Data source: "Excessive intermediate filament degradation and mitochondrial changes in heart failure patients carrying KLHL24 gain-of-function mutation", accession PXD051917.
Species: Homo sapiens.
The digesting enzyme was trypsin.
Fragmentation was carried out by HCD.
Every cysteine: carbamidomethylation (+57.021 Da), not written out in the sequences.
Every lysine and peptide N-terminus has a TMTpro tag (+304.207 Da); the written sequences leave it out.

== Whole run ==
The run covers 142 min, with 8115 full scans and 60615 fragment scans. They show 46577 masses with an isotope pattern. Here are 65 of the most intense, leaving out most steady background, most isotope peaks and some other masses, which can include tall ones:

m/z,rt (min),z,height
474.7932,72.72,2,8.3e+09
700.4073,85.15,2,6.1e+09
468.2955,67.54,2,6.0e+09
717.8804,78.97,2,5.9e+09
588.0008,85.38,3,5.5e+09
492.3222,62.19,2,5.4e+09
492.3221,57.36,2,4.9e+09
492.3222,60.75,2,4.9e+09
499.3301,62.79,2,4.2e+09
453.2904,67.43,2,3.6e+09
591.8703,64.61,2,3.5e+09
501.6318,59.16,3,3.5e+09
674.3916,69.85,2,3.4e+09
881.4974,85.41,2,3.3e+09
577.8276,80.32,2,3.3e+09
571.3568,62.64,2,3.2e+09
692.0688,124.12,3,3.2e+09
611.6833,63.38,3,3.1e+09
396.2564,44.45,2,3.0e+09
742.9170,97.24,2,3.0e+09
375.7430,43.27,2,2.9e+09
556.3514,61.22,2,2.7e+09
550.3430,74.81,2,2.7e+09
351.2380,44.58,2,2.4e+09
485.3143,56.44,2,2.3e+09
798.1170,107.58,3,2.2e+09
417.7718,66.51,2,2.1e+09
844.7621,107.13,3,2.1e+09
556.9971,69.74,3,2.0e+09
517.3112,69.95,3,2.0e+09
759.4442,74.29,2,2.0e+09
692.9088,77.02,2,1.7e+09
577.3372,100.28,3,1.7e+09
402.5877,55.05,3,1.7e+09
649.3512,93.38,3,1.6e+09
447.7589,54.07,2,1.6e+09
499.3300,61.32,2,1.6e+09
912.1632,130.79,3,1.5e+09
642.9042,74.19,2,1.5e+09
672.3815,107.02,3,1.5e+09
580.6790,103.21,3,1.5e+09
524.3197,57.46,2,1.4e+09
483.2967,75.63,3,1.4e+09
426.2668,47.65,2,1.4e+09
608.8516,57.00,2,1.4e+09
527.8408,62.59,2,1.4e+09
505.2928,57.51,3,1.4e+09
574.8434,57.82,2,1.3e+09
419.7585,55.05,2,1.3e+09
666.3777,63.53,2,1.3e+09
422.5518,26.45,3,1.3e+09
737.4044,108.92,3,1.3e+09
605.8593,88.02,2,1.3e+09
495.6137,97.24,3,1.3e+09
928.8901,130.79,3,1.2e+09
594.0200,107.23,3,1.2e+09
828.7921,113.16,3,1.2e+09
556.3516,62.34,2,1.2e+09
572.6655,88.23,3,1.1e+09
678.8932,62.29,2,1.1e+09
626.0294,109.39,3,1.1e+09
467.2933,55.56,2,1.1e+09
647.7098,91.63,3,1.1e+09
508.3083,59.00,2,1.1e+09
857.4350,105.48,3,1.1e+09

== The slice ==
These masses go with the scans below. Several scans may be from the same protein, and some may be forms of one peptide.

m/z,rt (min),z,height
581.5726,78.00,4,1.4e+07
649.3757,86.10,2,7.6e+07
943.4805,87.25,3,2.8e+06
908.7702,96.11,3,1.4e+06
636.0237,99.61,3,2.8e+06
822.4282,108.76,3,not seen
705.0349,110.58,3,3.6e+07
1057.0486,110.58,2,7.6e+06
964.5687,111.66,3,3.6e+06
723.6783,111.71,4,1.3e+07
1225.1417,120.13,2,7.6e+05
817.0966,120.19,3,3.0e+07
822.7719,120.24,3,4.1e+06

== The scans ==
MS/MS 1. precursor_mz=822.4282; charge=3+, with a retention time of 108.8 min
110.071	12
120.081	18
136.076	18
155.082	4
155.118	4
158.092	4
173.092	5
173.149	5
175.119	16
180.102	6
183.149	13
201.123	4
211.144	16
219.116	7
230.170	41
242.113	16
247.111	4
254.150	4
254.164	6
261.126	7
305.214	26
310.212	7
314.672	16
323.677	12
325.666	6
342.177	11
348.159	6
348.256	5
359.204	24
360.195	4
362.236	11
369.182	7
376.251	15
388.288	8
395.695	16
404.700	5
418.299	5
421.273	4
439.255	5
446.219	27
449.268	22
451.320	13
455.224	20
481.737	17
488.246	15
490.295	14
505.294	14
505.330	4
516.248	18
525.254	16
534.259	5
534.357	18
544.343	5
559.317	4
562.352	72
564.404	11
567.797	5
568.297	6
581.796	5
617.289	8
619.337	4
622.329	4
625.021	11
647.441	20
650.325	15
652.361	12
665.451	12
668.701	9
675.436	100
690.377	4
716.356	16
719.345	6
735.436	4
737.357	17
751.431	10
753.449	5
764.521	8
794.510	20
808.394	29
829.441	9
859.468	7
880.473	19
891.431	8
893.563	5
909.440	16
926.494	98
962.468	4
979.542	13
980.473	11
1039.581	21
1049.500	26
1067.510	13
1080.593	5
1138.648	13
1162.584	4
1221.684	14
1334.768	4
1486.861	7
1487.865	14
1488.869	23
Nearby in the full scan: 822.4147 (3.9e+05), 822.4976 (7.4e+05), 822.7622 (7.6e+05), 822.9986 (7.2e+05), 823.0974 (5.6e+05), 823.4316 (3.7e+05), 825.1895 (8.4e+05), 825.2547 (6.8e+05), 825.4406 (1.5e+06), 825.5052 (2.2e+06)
Peak annotations: 158.092 [y1-NH3], 175.119 [y1], 305.214 [tag ion], 310.212 [int. VLP], 342.177 [y3-NH3], 348.159 [int. SLM[Oxidation]], 359.204 [y3], 360.195 [int. LM[Oxidation]V], 362.236 [b1], 439.255 [int. PLVE], 488.246 [y4], 490.295 [b2], 568.297 [int. PLVEE], 617.289 [y5], 622.329 [a3], 650.325 [b3], 716.356 [y6], 719.345 [b4-H2O], 737.357 [b4], 808.394 [b5], 829.441 [y7], 891.431 [b6-H2O], 909.440 [b6], 926.494 [y8], 962.468 [b7-H2O], 980.473 [b7], 1039.581 [y9], 1049.500 [b8-H2O], 1067.510 [b8], 1138.648 [y10], 1162.584 [b9-H2O], 1221.684 [y11-CH4SO], 1334.768 [y12-CH4SO]
Assignment: GQCSATASLM[Oxidation]VLPLVEEPSR
Posterior probability: 0.99

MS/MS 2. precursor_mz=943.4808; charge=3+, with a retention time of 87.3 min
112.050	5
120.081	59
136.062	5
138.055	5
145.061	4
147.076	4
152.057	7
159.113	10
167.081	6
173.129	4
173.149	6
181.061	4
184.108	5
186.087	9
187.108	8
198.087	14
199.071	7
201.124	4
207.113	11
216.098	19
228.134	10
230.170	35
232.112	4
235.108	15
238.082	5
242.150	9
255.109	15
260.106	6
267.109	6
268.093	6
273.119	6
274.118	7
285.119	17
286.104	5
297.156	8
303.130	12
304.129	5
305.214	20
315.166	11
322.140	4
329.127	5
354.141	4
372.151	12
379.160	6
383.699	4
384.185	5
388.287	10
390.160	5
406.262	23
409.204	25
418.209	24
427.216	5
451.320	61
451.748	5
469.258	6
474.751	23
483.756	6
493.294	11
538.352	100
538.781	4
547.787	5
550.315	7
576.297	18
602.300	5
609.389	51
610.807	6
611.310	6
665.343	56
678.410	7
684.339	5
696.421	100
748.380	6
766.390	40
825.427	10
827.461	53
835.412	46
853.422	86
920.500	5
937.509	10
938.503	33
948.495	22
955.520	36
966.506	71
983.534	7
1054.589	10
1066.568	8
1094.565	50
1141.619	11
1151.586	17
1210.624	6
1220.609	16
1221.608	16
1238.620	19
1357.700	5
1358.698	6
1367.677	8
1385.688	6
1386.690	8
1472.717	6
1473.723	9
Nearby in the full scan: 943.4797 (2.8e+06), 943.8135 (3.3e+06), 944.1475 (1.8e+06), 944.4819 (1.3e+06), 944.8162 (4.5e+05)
Peak annotations: 120.081 [imm(F)], 145.061 [int. SG], 159.113 [int. SV-CO], 173.129 [int. SL-CO], 186.087 [int. QG], 187.108 [int. SV], 198.087 [int. SQ-H2O], 201.124 [int. SL], 207.113 [int. SF-CO], 216.098 [int. SQ], 228.134 [int. VQ], 232.112 [int. QM-CO], 235.108 [int. SF], 242.150 [int. LQ], 255.109 [int. QGS-H2O], 260.106 [int. QM], 273.119 [int. QGS], 285.119 [int. SSQ-H2O], 297.156 [int. QSV-H2O], 303.130 [int. SSQ], 304.129 [int. SFS-H2O], 305.214 [tag ion], 315.166 [int. QSV], 322.140 [int. SFS], 379.160 [int. GSFS], 390.160 [int. SSQS], 406.262 [b1], 451.320 [y1], 469.258 [y6-H2O^2], 493.294 [b2], 538.352 [y2], 550.315 [b3], 609.389 [y3], 665.343 [b4], 678.410 [y4-H2O], 696.421 [y4], 748.380 [b5-H2O], 766.390 [b5], 825.427 [a6], 827.461 [y5], 835.412 [b6-H2O], 853.422 [b6], 937.509 [y6-H2O], 948.495 [b7-H2O], 955.520 [y6], 966.506 [b7], 1054.589 [y7], 1066.568 [a8], 1094.565 [b8], 1141.619 [y8], 1151.586 [b9], 1210.624 [a10], 1220.609 [b10-H2O], 1221.608 [b10-H2O+i], 1238.620 [b10], 1357.700 [a11], 1358.698 [a11+i], 1367.677 [b11-H2O], 1385.688 [b11], 1386.690 [b11+i], 1472.717 [b12], 1473.723 [b12+i]
Assignment: TSGDTSLQGSFSSQSVQMSASK
Posterior probability: 0.99

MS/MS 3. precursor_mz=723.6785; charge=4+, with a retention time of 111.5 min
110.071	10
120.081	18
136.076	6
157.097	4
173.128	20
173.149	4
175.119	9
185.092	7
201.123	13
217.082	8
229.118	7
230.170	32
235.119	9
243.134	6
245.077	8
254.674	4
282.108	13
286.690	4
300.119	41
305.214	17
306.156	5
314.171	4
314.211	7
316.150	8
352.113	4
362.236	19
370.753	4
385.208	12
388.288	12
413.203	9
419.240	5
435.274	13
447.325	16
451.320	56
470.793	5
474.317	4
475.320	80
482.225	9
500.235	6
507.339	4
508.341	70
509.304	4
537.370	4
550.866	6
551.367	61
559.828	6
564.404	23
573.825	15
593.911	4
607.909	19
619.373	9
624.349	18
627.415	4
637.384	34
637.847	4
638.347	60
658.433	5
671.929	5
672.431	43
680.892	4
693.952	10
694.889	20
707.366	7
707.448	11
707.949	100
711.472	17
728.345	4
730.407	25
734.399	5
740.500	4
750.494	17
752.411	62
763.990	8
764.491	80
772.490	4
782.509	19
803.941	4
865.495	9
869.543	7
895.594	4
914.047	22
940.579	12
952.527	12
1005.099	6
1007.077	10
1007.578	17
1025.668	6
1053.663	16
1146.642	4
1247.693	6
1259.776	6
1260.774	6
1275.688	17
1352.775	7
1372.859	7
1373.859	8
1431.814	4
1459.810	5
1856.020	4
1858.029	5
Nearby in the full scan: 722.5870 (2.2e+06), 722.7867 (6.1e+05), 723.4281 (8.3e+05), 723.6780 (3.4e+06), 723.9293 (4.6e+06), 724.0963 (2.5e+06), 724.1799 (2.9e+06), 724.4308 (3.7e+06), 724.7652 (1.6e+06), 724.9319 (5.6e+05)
Peak annotations: 157.097 [int. PS-CO], 173.128 [int. IS-CO], 185.092 [int. PS], 201.123 [int. IS], 217.082 [int. DE-CO], 229.118 [int. DI], 243.134 [int. IE], 245.077 [int. DE], 254.674 [y2^2], 282.108 [int. PSD-H2O], 300.119 [int. PSD], 305.214 [tag ion], 314.171 [int. IEA], 316.150 [int. SDI], 362.236 [b1], 413.203 [int. LPSD], 447.325 [a2], 451.320 [y1], 475.320 [b2], 500.235 [int. PSDIS], 508.341 [y2], 551.367 [b5^2], 607.909 [b6^2], 619.373 [y3-H2O], 627.415 [int. PPK], 637.384 [y3], 672.431 [b7^2], 707.949 [b8^2], 730.407 [y11-H2O^2], 734.399 [y4-H2O], 740.500 [int. IPPK], 752.411 [y4], 764.491 [b9^2], 772.490 [int. PKIE], 865.495 [y5], 869.543 [int. PPKIE], 914.047 [b12^2], 940.579 [int. PPKIEA], 952.527 [y6], 1005.099 [b14-H2O^2]
Assignment: GIPPKIEALPSDISIDEGK
Posterior probability: 0.99
Apparently also in the isolation window: RIESLNEEIAFLK [z=3] - 564.404 [y2], 711.472 [y3], 782.509 [y4], 895.594 [y5], 1146.642 [b7], 1275.688 [b8], 1459.810 [b10]

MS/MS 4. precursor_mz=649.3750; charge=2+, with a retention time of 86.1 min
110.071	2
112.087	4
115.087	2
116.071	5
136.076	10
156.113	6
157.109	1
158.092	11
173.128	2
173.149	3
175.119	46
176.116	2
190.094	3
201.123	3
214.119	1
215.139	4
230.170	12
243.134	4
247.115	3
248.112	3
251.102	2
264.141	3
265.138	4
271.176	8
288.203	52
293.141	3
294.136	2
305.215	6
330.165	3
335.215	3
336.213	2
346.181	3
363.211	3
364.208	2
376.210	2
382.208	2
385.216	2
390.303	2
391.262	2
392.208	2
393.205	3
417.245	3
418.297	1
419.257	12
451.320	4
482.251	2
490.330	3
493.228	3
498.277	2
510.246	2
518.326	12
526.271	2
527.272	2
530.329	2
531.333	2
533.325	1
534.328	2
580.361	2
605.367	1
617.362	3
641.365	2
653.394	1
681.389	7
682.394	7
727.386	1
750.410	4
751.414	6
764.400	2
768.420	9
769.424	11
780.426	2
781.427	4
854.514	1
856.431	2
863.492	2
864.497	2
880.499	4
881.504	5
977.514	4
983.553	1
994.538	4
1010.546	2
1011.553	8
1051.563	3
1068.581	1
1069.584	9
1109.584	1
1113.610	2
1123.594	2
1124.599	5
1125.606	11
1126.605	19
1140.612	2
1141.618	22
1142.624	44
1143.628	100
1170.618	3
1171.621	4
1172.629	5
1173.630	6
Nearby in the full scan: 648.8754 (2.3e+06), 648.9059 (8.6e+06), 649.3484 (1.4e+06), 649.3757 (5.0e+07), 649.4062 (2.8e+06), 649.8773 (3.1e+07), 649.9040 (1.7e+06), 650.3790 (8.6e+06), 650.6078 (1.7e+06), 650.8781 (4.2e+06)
Peak annotations: 112.087 [imm(R-NH3)], 136.076 [imm(Y)], 157.109 [y1-H2O], 158.092 [y1-NH3], 175.119 [y1], 271.176 [y2-NH3], 288.203 [y2], 305.215 [tag ion], 330.165 [int. SLE], 391.262 [a1], 417.245 [y3], 419.257 [b1], 490.330 [a2], 493.228 [int. YSLE], 518.326 [b2], 530.329 [y4], 617.362 [y5], 653.394 [a3], 681.389 [b3], 750.410 [b4-H2O], 768.420 [b4], 780.426 [y6], 863.492 [b5-H2O], 864.497 [b5-H2O+i], 881.504 [b5], 1010.546 [b6]
Assignment: NVYSLEIR
Posterior probability: 0.99

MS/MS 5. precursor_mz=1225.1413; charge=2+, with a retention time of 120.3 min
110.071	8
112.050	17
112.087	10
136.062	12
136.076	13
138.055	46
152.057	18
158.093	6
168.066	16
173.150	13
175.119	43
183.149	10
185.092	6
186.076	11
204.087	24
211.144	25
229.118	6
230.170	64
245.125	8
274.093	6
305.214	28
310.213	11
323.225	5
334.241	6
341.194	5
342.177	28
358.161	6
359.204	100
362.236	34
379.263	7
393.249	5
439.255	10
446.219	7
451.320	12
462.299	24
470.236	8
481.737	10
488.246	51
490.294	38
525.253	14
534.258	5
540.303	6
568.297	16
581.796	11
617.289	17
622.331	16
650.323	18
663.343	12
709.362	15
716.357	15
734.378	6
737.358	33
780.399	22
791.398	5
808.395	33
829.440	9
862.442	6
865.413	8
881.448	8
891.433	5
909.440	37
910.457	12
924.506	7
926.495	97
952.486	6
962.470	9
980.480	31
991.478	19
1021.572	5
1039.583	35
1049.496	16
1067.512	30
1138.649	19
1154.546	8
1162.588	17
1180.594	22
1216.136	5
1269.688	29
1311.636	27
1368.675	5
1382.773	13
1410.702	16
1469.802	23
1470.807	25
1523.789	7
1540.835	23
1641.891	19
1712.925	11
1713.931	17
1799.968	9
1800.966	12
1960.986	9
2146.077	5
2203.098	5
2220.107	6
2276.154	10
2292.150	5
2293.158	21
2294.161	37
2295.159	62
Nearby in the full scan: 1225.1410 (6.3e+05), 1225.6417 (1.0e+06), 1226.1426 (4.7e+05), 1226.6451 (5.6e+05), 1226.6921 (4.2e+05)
Against scan 1, the neutral mass is about 15.99 Da lighter. The peaks in common include scan 1's y3, y4, y5, y6, y7, y8, y9 and y10.
Peak annotations: 112.087 [imm(R-NH3)], 158.093 [y1-NH3], 175.119 [y1], 183.149 [int. LP-CO], 185.092 [int. PS], 211.144 [int. LP], 229.118 [int. VE], 245.125 [y2-NH3], 305.214 [tag ion], 310.213 [int. VLP], 334.241 [a1], 341.194 [y3-H2O], 342.177 [y3-NH3], 358.161 [int. VEE], 359.204 [y3], 362.236 [b1], 439.255 [int. PLVE], 462.299 [a2], 470.236 [y4-H2O], 488.246 [y4], 490.294 [b2], 568.297 [int. PLVEE], 617.289 [y5], 622.331 [a3], 650.323 [b3], 709.362 [a4], 716.357 [y6], 737.358 [b4], 780.399 [a5], 808.395 [b5], 829.440 [y7], 881.448 [a6], 891.433 [b6-H2O], 909.440 [b6], 926.495 [y8], 952.486 [a7], 962.470 [b7-H2O], 980.480 [b7], 1021.572 [y9-H2O], 1039.583 [y9], 1049.496 [b8-H2O], 1067.512 [b8], 1138.649 [y10], 1162.588 [b9-H2O], 1180.594 [b9], 1216.136 [precursor-H2O^2], 1269.688 [y11], 1311.636 [b10], 1382.773 [y12], 1410.702 [b11], 1469.802 [y13], 1470.807 [y13+i], 1523.789 [b12], 1540.835 [y14], 1641.891 [y15], 1712.925 [y16], 1713.931 [y16+i], 1799.968 [y17], 1800.966 [y17+i]
Assignment: GQCSATASLMVLPLVEEPSR
Posterior probability: 0.99

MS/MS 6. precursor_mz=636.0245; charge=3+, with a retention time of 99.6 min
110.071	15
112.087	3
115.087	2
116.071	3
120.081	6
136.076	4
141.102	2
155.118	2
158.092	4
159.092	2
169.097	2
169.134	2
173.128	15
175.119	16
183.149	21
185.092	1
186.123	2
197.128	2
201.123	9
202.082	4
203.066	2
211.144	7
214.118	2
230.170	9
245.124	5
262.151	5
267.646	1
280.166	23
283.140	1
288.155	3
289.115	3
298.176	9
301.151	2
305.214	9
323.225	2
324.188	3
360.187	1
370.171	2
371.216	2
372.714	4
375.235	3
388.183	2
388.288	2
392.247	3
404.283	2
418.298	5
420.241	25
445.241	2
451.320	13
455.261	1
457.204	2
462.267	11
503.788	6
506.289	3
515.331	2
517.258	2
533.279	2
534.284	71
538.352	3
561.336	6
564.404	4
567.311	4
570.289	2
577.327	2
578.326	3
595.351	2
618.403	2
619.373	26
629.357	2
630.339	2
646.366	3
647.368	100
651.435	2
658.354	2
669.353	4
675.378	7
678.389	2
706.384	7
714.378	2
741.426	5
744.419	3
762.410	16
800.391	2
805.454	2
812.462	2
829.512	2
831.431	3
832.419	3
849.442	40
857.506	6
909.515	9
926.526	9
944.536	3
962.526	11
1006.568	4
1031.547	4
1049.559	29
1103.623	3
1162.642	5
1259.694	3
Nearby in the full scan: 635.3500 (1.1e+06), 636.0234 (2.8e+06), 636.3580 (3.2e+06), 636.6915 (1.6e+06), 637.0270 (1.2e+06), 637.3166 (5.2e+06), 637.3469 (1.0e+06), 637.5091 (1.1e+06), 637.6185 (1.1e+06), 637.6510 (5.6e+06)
Peak annotations: 112.087 [imm(R-NH3)], 158.092 [y1-NH3], 173.128 [int. IS-CO], 175.119 [y1], 183.149 [int. LP-CO], 186.123 [int. NV-CO], 201.123 [int. IS], 202.082 [int. SN], 211.144 [int. LP], 214.118 [int. NV], 245.124 [y2-NH3], 262.151 [y2], 280.166 [int. PIS-H2O], 283.140 [int. SNV-H2O], 288.155 [int. SIS], 289.115 [int. SSN], 298.176 [int. PIS], 301.151 [int. SNV], 305.214 [tag ion], 375.235 [y3], 388.183 [int. SSNV], 392.247 [a1], 420.241 [b1], 445.241 [y4-NH3], 462.267 [y4], 506.289 [a2], 517.258 [b2-NH3], 534.284 [b2], 561.336 [y5], 619.373 [a3], 629.357 [b3-H2O], 647.368 [b3], 658.354 [y6-NH3], 675.378 [y6], 744.419 [b4], 762.410 [y7], 829.512 [a5], 831.431 [y8-H2O], 832.419 [y8-NH3], 849.442 [y8], 857.506 [b5], 926.526 [b6-H2O], 944.536 [b6], 962.526 [y9], 1031.547 [y10-H2O], 1049.559 [y10], 1162.642 [y11], 1259.694 [y12]
Assignment: N[Deamidated]NLPISISSNVSISR
Posterior probability: 0.95

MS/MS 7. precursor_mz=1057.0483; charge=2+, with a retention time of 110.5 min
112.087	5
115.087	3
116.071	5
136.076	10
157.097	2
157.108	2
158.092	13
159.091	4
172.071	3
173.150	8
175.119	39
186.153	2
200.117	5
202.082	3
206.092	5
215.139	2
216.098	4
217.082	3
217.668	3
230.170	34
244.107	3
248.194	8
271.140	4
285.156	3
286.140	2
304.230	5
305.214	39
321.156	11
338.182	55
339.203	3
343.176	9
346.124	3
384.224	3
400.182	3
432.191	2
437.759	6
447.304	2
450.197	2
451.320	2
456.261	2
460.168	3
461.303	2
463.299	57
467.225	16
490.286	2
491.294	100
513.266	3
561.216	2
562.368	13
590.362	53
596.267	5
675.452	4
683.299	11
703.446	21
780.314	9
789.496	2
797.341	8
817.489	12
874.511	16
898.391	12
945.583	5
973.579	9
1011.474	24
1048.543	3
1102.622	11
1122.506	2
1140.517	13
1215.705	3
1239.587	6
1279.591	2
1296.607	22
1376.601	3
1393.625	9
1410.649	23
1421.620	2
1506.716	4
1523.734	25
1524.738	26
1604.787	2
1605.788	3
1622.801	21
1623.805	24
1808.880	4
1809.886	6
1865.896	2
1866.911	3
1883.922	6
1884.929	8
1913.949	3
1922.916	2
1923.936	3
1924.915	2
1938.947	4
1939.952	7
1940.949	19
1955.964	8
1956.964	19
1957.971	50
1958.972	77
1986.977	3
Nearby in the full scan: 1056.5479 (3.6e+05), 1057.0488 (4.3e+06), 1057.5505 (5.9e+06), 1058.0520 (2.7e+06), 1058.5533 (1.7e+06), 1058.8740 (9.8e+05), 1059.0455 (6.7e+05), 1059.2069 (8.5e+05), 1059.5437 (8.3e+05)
Peak annotations: 112.087 [imm(R-NH3)], 136.076 [imm(Y)], 157.097 [int. GV], 157.108 [y1-H2O], 158.092 [y1-NH3], 159.091 [imm(W)], 172.071 [int. NG], 175.119 [y1], 202.082 [int. NS], 215.139 [int. LT], 216.098 [int. TN], 217.082 [int. SE], 271.140 [int. NGV], 285.156 [int. LNG], 286.140 [int. GVE], 305.214 [tag ion], 321.156 [y2-NH3], 338.182 [y2], 346.124 [int. SEE], 384.224 [int. VLNG], 400.182 [int. NGVE], 450.197 [y3-NH3], 460.168 [int. NSEE], 463.299 [a1], 467.225 [y3], 491.294 [b1], 562.368 [a2], 590.362 [b2], 596.267 [y4], 675.452 [a3], 683.299 [y5], 703.446 [b3], 780.314 [y6-NH3], 789.496 [a4], 797.341 [y6], 817.489 [b4], 874.511 [b5], 898.391 [y7], 945.583 [a6], 973.579 [b6], 1011.474 [y8], 1048.543 [precursor-NH3^2], 1102.622 [b7], 1122.506 [y9-H2O], 1140.517 [y9], 1215.705 [b8], 1239.587 [y10], 1279.591 [y11-NH3], 1296.607 [y11], 1393.625 [y12-NH3], 1410.649 [y12], 1506.716 [y13-NH3], 1523.734 [y13], 1524.738 [y13+i], 1604.787 [y14-H2O], 1605.788 [y14-NH3], 1622.801 [y14], 1623.805 [y14+i]
Assignment: WVLNGVELTNSEEYR
Posterior probability: 0.99

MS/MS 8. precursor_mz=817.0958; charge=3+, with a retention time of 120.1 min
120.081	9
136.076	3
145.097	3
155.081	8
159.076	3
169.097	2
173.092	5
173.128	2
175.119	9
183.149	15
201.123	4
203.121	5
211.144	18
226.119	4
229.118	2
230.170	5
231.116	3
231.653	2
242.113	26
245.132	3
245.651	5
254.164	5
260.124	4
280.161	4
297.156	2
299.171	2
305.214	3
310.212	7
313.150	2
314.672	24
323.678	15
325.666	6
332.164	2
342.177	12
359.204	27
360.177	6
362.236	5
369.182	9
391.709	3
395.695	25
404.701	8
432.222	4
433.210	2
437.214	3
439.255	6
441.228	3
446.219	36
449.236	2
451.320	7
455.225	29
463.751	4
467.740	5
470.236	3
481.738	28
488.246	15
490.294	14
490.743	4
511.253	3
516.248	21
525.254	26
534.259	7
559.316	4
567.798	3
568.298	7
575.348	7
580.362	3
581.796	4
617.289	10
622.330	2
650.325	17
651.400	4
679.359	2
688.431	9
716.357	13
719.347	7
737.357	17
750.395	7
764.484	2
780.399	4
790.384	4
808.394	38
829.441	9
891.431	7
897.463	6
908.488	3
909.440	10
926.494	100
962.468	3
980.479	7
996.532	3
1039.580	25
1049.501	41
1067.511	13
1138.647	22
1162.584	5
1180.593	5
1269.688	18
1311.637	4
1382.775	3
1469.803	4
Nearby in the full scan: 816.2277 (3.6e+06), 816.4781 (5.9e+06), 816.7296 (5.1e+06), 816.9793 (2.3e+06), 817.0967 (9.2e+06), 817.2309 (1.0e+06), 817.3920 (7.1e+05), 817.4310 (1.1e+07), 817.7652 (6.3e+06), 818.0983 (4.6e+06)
Same neutral mass as scan 5, at another charge and at about the same time. The peaks in common include scan 5's y6, y7, y8, y9, y10, y11, y12 and y13.
Peak annotations: 145.097 [int. AT-CO], 155.081 [int. AT-H2O], 159.076 [int. SA], 173.092 [int. AT], 173.128 [int. SL-CO], 175.119 [y1], 183.149 [int. LP-CO], 201.123 [int. SL], 203.121 [int. MV-CO], 211.144 [int. LP], 229.118 [int. VE], 231.116 [int. MV], 242.113 [int. SAT-H2O], 245.132 [int. LM], 260.124 [int. SAT], 305.214 [tag ion], 310.212 [int. VLP], 332.164 [int. SLM], 342.177 [y3-NH3], 359.204 [y3], 362.236 [b1], 439.255 [int. PLVE], 463.751 [y8^2], 470.236 [y4-H2O], 488.246 [y4], 490.294 [b2], 568.298 [int. PLVEE], 617.289 [y5], 622.330 [a3], 650.325 [b3], 716.357 [y6], 719.347 [b4-H2O], 737.357 [b4], 780.399 [a5], 790.384 [b5-H2O], 808.394 [b5], 829.441 [y7], 891.431 [b6-H2O], 908.488 [y8-H2O], 909.440 [b6], 926.494 [y8], 962.468 [b7-H2O], 980.479 [b7], 1039.580 [y9], 1049.501 [b8-H2O], 1067.511 [b8], 1138.647 [y10], 1162.584 [b9-H2O], 1180.593 [b9], 1269.688 [y11], 1311.637 [b10], 1382.775 [y12], 1469.803 [y13]
Assignment: GQCSATASLMVLPLVEEPSR
Posterior probability: 0.99

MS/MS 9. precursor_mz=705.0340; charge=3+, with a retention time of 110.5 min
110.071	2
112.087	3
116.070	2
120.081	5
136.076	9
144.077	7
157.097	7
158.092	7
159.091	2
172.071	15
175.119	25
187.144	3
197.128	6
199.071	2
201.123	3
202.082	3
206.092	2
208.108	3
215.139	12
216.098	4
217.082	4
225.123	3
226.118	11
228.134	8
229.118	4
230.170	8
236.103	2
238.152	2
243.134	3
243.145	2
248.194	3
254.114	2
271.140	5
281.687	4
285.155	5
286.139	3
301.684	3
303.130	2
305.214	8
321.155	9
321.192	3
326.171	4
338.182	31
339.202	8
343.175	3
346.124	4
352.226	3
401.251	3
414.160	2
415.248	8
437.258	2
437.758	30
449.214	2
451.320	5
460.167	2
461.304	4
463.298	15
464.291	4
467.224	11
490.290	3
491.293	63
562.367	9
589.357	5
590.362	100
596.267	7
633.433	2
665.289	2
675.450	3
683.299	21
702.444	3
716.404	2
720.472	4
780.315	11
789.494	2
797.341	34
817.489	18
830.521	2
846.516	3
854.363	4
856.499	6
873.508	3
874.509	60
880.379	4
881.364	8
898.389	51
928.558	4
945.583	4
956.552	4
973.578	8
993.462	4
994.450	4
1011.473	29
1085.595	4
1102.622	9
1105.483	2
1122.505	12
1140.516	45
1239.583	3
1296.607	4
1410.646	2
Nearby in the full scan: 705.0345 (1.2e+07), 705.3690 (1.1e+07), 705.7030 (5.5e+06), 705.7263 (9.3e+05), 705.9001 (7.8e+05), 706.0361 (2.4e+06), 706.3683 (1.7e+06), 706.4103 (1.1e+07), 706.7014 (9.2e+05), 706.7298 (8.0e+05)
Same neutral mass as scan 7, in a different charge state and at about the same time. The peaks in common include scan 7's y5, y6, y7, y8, y9, y10, y11 and y12.
Peak annotations: 112.087 [imm(R-NH3)], 136.076 [imm(Y)], 144.077 [int. NG-CO], 157.097 [int. GV], 158.092 [y1-NH3], 159.091 [imm(W)], 172.071 [int. NG], 175.119 [y1], 187.144 [int. LT-CO], 197.128 [int. LT-H2O], 199.071 [int. SE-H2O], 201.123 [int. VE-CO], 202.082 [int. NS], 215.139 [int. LT], 216.098 [int. TN], 217.082 [int. SE], 225.123 [int. EL-H2O], 228.134 [int. LN], 229.118 [int. VE], 243.134 [int. EL], 271.140 [int. NGV], 285.155 [int. LNG], 286.139 [int. GVE], 303.130 [int. TNS], 305.214 [tag ion], 321.155 [y2-NH3], 338.182 [y2], 346.124 [int. SEE], 449.214 [y3-H2O], 460.167 [int. NSEE], 463.298 [a1], 467.224 [y3], 491.293 [b1], 562.367 [a2], 590.362 [b2], 596.267 [y4], 665.289 [y5-H2O], 675.450 [a3], 683.299 [y5], 780.315 [y6-NH3], 789.494 [a4], 797.341 [y6], 817.489 [b4], 846.516 [a5], 856.499 [b5-H2O], 874.509 [b5], 880.379 [y7-H2O], 881.364 [y7-NH3], 898.389 [y7], 945.583 [a6], 956.552 [b6-NH3], 973.578 [b6], 993.462 [y8-H2O], 994.450 [y8-NH3], 1011.473 [y8], 1085.595 [b7-NH3], 1102.622 [b7], 1122.505 [y9-H2O], 1140.516 [y9], 1239.583 [y10], 1296.607 [y11], 1410.646 [y12]
Assignment: WVLNGVELTNSEEYR
Posterior probability: 0.99

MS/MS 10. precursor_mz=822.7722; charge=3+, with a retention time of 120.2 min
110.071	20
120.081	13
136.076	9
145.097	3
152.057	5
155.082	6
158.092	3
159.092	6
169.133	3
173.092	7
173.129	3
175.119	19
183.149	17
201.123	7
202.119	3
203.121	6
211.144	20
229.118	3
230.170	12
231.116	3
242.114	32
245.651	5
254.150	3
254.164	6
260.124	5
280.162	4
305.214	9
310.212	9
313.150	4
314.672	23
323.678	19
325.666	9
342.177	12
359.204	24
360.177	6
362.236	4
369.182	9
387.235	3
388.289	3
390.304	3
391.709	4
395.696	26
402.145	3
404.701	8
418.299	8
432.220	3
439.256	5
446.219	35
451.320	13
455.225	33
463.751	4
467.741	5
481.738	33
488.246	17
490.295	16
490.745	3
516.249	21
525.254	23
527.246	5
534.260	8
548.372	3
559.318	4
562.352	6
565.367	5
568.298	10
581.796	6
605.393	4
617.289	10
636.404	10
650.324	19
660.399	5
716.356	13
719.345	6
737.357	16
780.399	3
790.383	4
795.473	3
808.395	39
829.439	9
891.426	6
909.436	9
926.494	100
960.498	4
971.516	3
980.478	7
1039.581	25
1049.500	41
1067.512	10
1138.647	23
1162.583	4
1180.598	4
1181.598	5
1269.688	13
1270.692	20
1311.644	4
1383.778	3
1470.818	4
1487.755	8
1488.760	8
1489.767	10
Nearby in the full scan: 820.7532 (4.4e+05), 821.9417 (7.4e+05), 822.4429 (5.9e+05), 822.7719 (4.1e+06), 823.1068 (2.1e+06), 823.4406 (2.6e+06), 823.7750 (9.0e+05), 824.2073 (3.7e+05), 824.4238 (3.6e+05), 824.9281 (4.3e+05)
Peak annotations: 158.092 [y1-NH3], 175.119 [y1], 242.114 [int. SAT-H2O], 260.124 [int. SAT], 305.214 [tag ion], 310.212 [int. VLP], 342.177 [y3-NH3], 359.204 [y3], 362.236 [b1], 439.256 [int. PLVE], 463.751 [y8^2], 488.246 [y4], 490.295 [b2], 568.298 [int. PLVEE], 617.289 [y5], 650.324 [b3], 716.356 [y6], 719.345 [b4-H2O], 737.357 [b4], 780.399 [a5], 790.383 [b5-H2O], 808.395 [b5], 829.439 [y7], 891.426 [b6-H2O], 909.436 [b6], 926.494 [y8], 980.478 [b7], 1039.581 [y9], 1049.500 [b8-H2O], 1067.512 [b8], 1138.647 [y10], 1162.583 [b9-H2O], 1180.598 [b9], 1181.598 [b9+i]
Assignment: GQCSATASLM[Oxidation]VLPLVEEPSR via the M+1 peak
Posterior probability: 0.90

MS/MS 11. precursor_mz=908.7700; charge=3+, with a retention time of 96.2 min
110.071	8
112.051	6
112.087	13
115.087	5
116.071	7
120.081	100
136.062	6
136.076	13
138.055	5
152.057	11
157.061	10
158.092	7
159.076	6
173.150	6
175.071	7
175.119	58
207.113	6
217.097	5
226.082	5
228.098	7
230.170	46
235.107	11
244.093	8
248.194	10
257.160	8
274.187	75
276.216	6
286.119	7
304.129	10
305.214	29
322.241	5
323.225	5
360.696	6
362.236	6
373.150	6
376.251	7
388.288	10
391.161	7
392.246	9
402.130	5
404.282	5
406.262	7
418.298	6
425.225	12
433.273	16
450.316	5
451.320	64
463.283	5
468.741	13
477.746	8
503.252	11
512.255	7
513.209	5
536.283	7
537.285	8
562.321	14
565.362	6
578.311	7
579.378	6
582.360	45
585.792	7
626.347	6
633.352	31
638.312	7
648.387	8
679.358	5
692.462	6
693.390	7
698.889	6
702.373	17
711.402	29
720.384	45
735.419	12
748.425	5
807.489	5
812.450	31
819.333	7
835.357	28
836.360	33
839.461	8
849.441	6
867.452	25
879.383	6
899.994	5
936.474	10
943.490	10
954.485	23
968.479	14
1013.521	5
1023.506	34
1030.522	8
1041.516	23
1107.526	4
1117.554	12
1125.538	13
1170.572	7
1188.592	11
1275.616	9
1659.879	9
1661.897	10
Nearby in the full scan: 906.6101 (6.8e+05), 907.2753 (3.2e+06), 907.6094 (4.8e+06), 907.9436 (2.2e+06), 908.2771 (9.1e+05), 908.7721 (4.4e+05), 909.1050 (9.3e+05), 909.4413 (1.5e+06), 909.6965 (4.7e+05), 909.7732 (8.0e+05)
Peak annotations: 120.081 [imm(F)], 157.061 [int. SS-H2O], 159.076 [int. AS], 175.071 [int. SS], 207.113 [int. SF-CO], 217.097 [int. SF-H2O], 235.107 [int. SF], 305.214 [tag ion], 433.273 [b1], 451.320 [y1], 582.360 [y2], 585.792 [y8-H2O^2], 633.352 [b3], 638.312 [y9^2], 693.390 [y3-H2O], 702.373 [b4-H2O], 711.402 [y3], 720.384 [b4], 812.450 [y4], 839.461 [a5], 849.441 [b5-H2O], 867.452 [b5], 936.474 [b6-H2O], 943.490 [y5], 954.485 [b6], 1013.521 [a7], 1023.506 [b7-H2O], 1030.522 [y6], 1041.516 [b7], 1117.554 [y7], 1170.572 [b8-H2O], 1188.592 [b8], 1275.616 [b9]
Assignment: QEASFSSFSSSSASSMTEMK
Posterior probability: 0.99

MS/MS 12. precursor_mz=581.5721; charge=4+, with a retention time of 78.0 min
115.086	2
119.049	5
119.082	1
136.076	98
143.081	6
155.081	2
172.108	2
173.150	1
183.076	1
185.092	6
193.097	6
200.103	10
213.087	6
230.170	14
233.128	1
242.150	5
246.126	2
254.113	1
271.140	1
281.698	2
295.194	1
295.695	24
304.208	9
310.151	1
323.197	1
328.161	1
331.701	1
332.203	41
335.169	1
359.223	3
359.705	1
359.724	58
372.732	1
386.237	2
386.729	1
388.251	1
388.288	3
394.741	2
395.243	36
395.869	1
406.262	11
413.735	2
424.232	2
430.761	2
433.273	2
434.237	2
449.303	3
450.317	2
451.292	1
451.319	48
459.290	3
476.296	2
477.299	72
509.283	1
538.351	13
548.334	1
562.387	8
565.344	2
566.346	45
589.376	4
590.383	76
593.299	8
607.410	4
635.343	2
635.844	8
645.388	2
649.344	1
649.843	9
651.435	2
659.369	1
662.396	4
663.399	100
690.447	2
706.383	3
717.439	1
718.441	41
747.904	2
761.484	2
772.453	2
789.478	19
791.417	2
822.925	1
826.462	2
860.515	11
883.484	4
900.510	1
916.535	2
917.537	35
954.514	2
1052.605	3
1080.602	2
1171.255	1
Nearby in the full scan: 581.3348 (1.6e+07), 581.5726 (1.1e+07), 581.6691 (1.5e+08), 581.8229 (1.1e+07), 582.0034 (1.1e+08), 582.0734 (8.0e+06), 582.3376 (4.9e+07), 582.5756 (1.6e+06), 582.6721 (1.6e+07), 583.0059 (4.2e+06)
Peak annotations: 395.869 [b8^3], 433.273 [b1], 434.237 [b5-NH3^2], 451.319 [y1], 538.351 [y2], 593.299 [b8^2], 649.843 [b9^2], 651.435 [y3], 706.383 [b10^2], 747.904 [b11-H2O^2]
Assignment: QASHRDEGILTCISK
Posterior probability: 0.90
Apparently also in the isolation window: TAIQAAGYPDK [z=3] - 477.299 [b2], 566.346 [y2], 590.383 [b3], 663.399 [y3], 718.441 [b4], 789.478 [b5], 826.462 [y4], 860.515 [b6], 883.484 [y5], 917.537 [b7], 954.514 [y6], 1080.602 [b8]

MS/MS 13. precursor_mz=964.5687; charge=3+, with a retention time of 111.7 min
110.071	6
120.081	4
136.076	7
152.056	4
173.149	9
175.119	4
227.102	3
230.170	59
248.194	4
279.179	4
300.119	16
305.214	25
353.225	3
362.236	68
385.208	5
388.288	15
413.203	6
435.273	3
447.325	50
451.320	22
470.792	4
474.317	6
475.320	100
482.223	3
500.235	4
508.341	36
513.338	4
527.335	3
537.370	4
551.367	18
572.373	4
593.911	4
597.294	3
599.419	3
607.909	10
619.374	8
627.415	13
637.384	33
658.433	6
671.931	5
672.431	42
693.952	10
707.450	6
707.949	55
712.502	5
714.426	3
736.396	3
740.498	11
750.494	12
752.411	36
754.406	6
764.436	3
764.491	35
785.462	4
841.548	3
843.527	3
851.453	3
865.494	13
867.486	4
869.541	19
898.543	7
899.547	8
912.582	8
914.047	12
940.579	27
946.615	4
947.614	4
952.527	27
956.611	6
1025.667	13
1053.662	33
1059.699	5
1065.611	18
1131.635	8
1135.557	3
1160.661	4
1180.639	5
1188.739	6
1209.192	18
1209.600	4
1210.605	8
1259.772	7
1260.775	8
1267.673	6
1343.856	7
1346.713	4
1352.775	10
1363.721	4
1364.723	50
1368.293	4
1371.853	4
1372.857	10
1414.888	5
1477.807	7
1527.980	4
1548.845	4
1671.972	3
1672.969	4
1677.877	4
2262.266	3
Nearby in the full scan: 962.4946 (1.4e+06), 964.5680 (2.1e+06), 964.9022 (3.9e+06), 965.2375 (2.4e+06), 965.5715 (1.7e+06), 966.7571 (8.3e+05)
Same neutral mass as scan 3, at another charge and at about the same time. Shared peaks include that scan's b9^2, b12^2, y1, y2, y3, y4, y5 and y6.
Peak annotations: 300.119 [int. PSD], 305.214 [tag ion], 362.236 [b1], 413.203 [int. LPSD], 447.325 [a2], 451.320 [y1], 475.320 [b2], 500.235 [int. PSDIS], 508.341 [y2], 551.367 [b5^2], 572.373 [b3], 607.909 [b6^2], 619.374 [y3-H2O], 627.415 [int. PPK], 637.384 [y3], 672.431 [b7^2], 707.949 [b8^2], 740.498 [int. IPPK], 752.411 [y4], 764.491 [b9^2], 843.527 [int. PKIEA], 865.494 [y5], 869.541 [int. PPKIE], 914.047 [b12^2], 940.579 [int. PPKIEA], 952.527 [y6], 956.611 [int. PKIEAL], 1065.611 [y7], 1160.661 [y16^2], 1180.639 [y8], 1209.192 [y17^2], 1267.673 [y9], 1343.856 [b7], 1346.713 [y10-H2O], 1364.723 [y10], 1414.888 [b8], 1477.807 [y11], 1527.980 [b9], 1548.845 [y12], 1677.877 [y13]
Assignment: GIPPKIEALPSDISIDEGK
Posterior probability: 0.99

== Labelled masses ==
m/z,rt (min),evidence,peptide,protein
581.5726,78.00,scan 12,QASHRDEGILTCISK,TTN
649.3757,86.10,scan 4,NVYSLEIR,TTN
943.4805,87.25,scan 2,TSGDTSLQGSFSSQSVQMSASK,TTN
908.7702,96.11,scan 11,QEASFSSFSSSSASSMTEMK,TTN
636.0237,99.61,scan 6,N[Deamidated]NLPISISSNVSISR,TTN
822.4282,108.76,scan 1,GQCSATASLM[Oxidation]VLPLVEEPSR,TTN
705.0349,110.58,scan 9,WVLNGVELTNSEEYR,TTN
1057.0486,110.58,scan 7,WVLNGVELTNSEEYR,TTN
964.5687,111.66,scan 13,GIPPKIEALPSDISIDEGK,TTN
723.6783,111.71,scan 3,GIPPKIEALPSDISIDEGK,TTN
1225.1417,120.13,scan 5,GQCSATASLMVLPLVEEPSR,TTN
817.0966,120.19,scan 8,GQCSATASLMVLPLVEEPSR,TTN
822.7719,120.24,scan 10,GQCSATASLM[Oxidation]VLPLVEEPSR via the M+1 peak,TTN

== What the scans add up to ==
- Scans 1, 2, 3, 4, 5, 6, 7, 8, 9, 10, 11, 12 and 13: 8 peptides of Titin (TTN, Q8WZ42). These scans cover residues 33997-34011, 34025-34039, 34097-34111, 34114-34121, 34140-34159, 34165-34206 and 34253-34271 of its 34350 residues.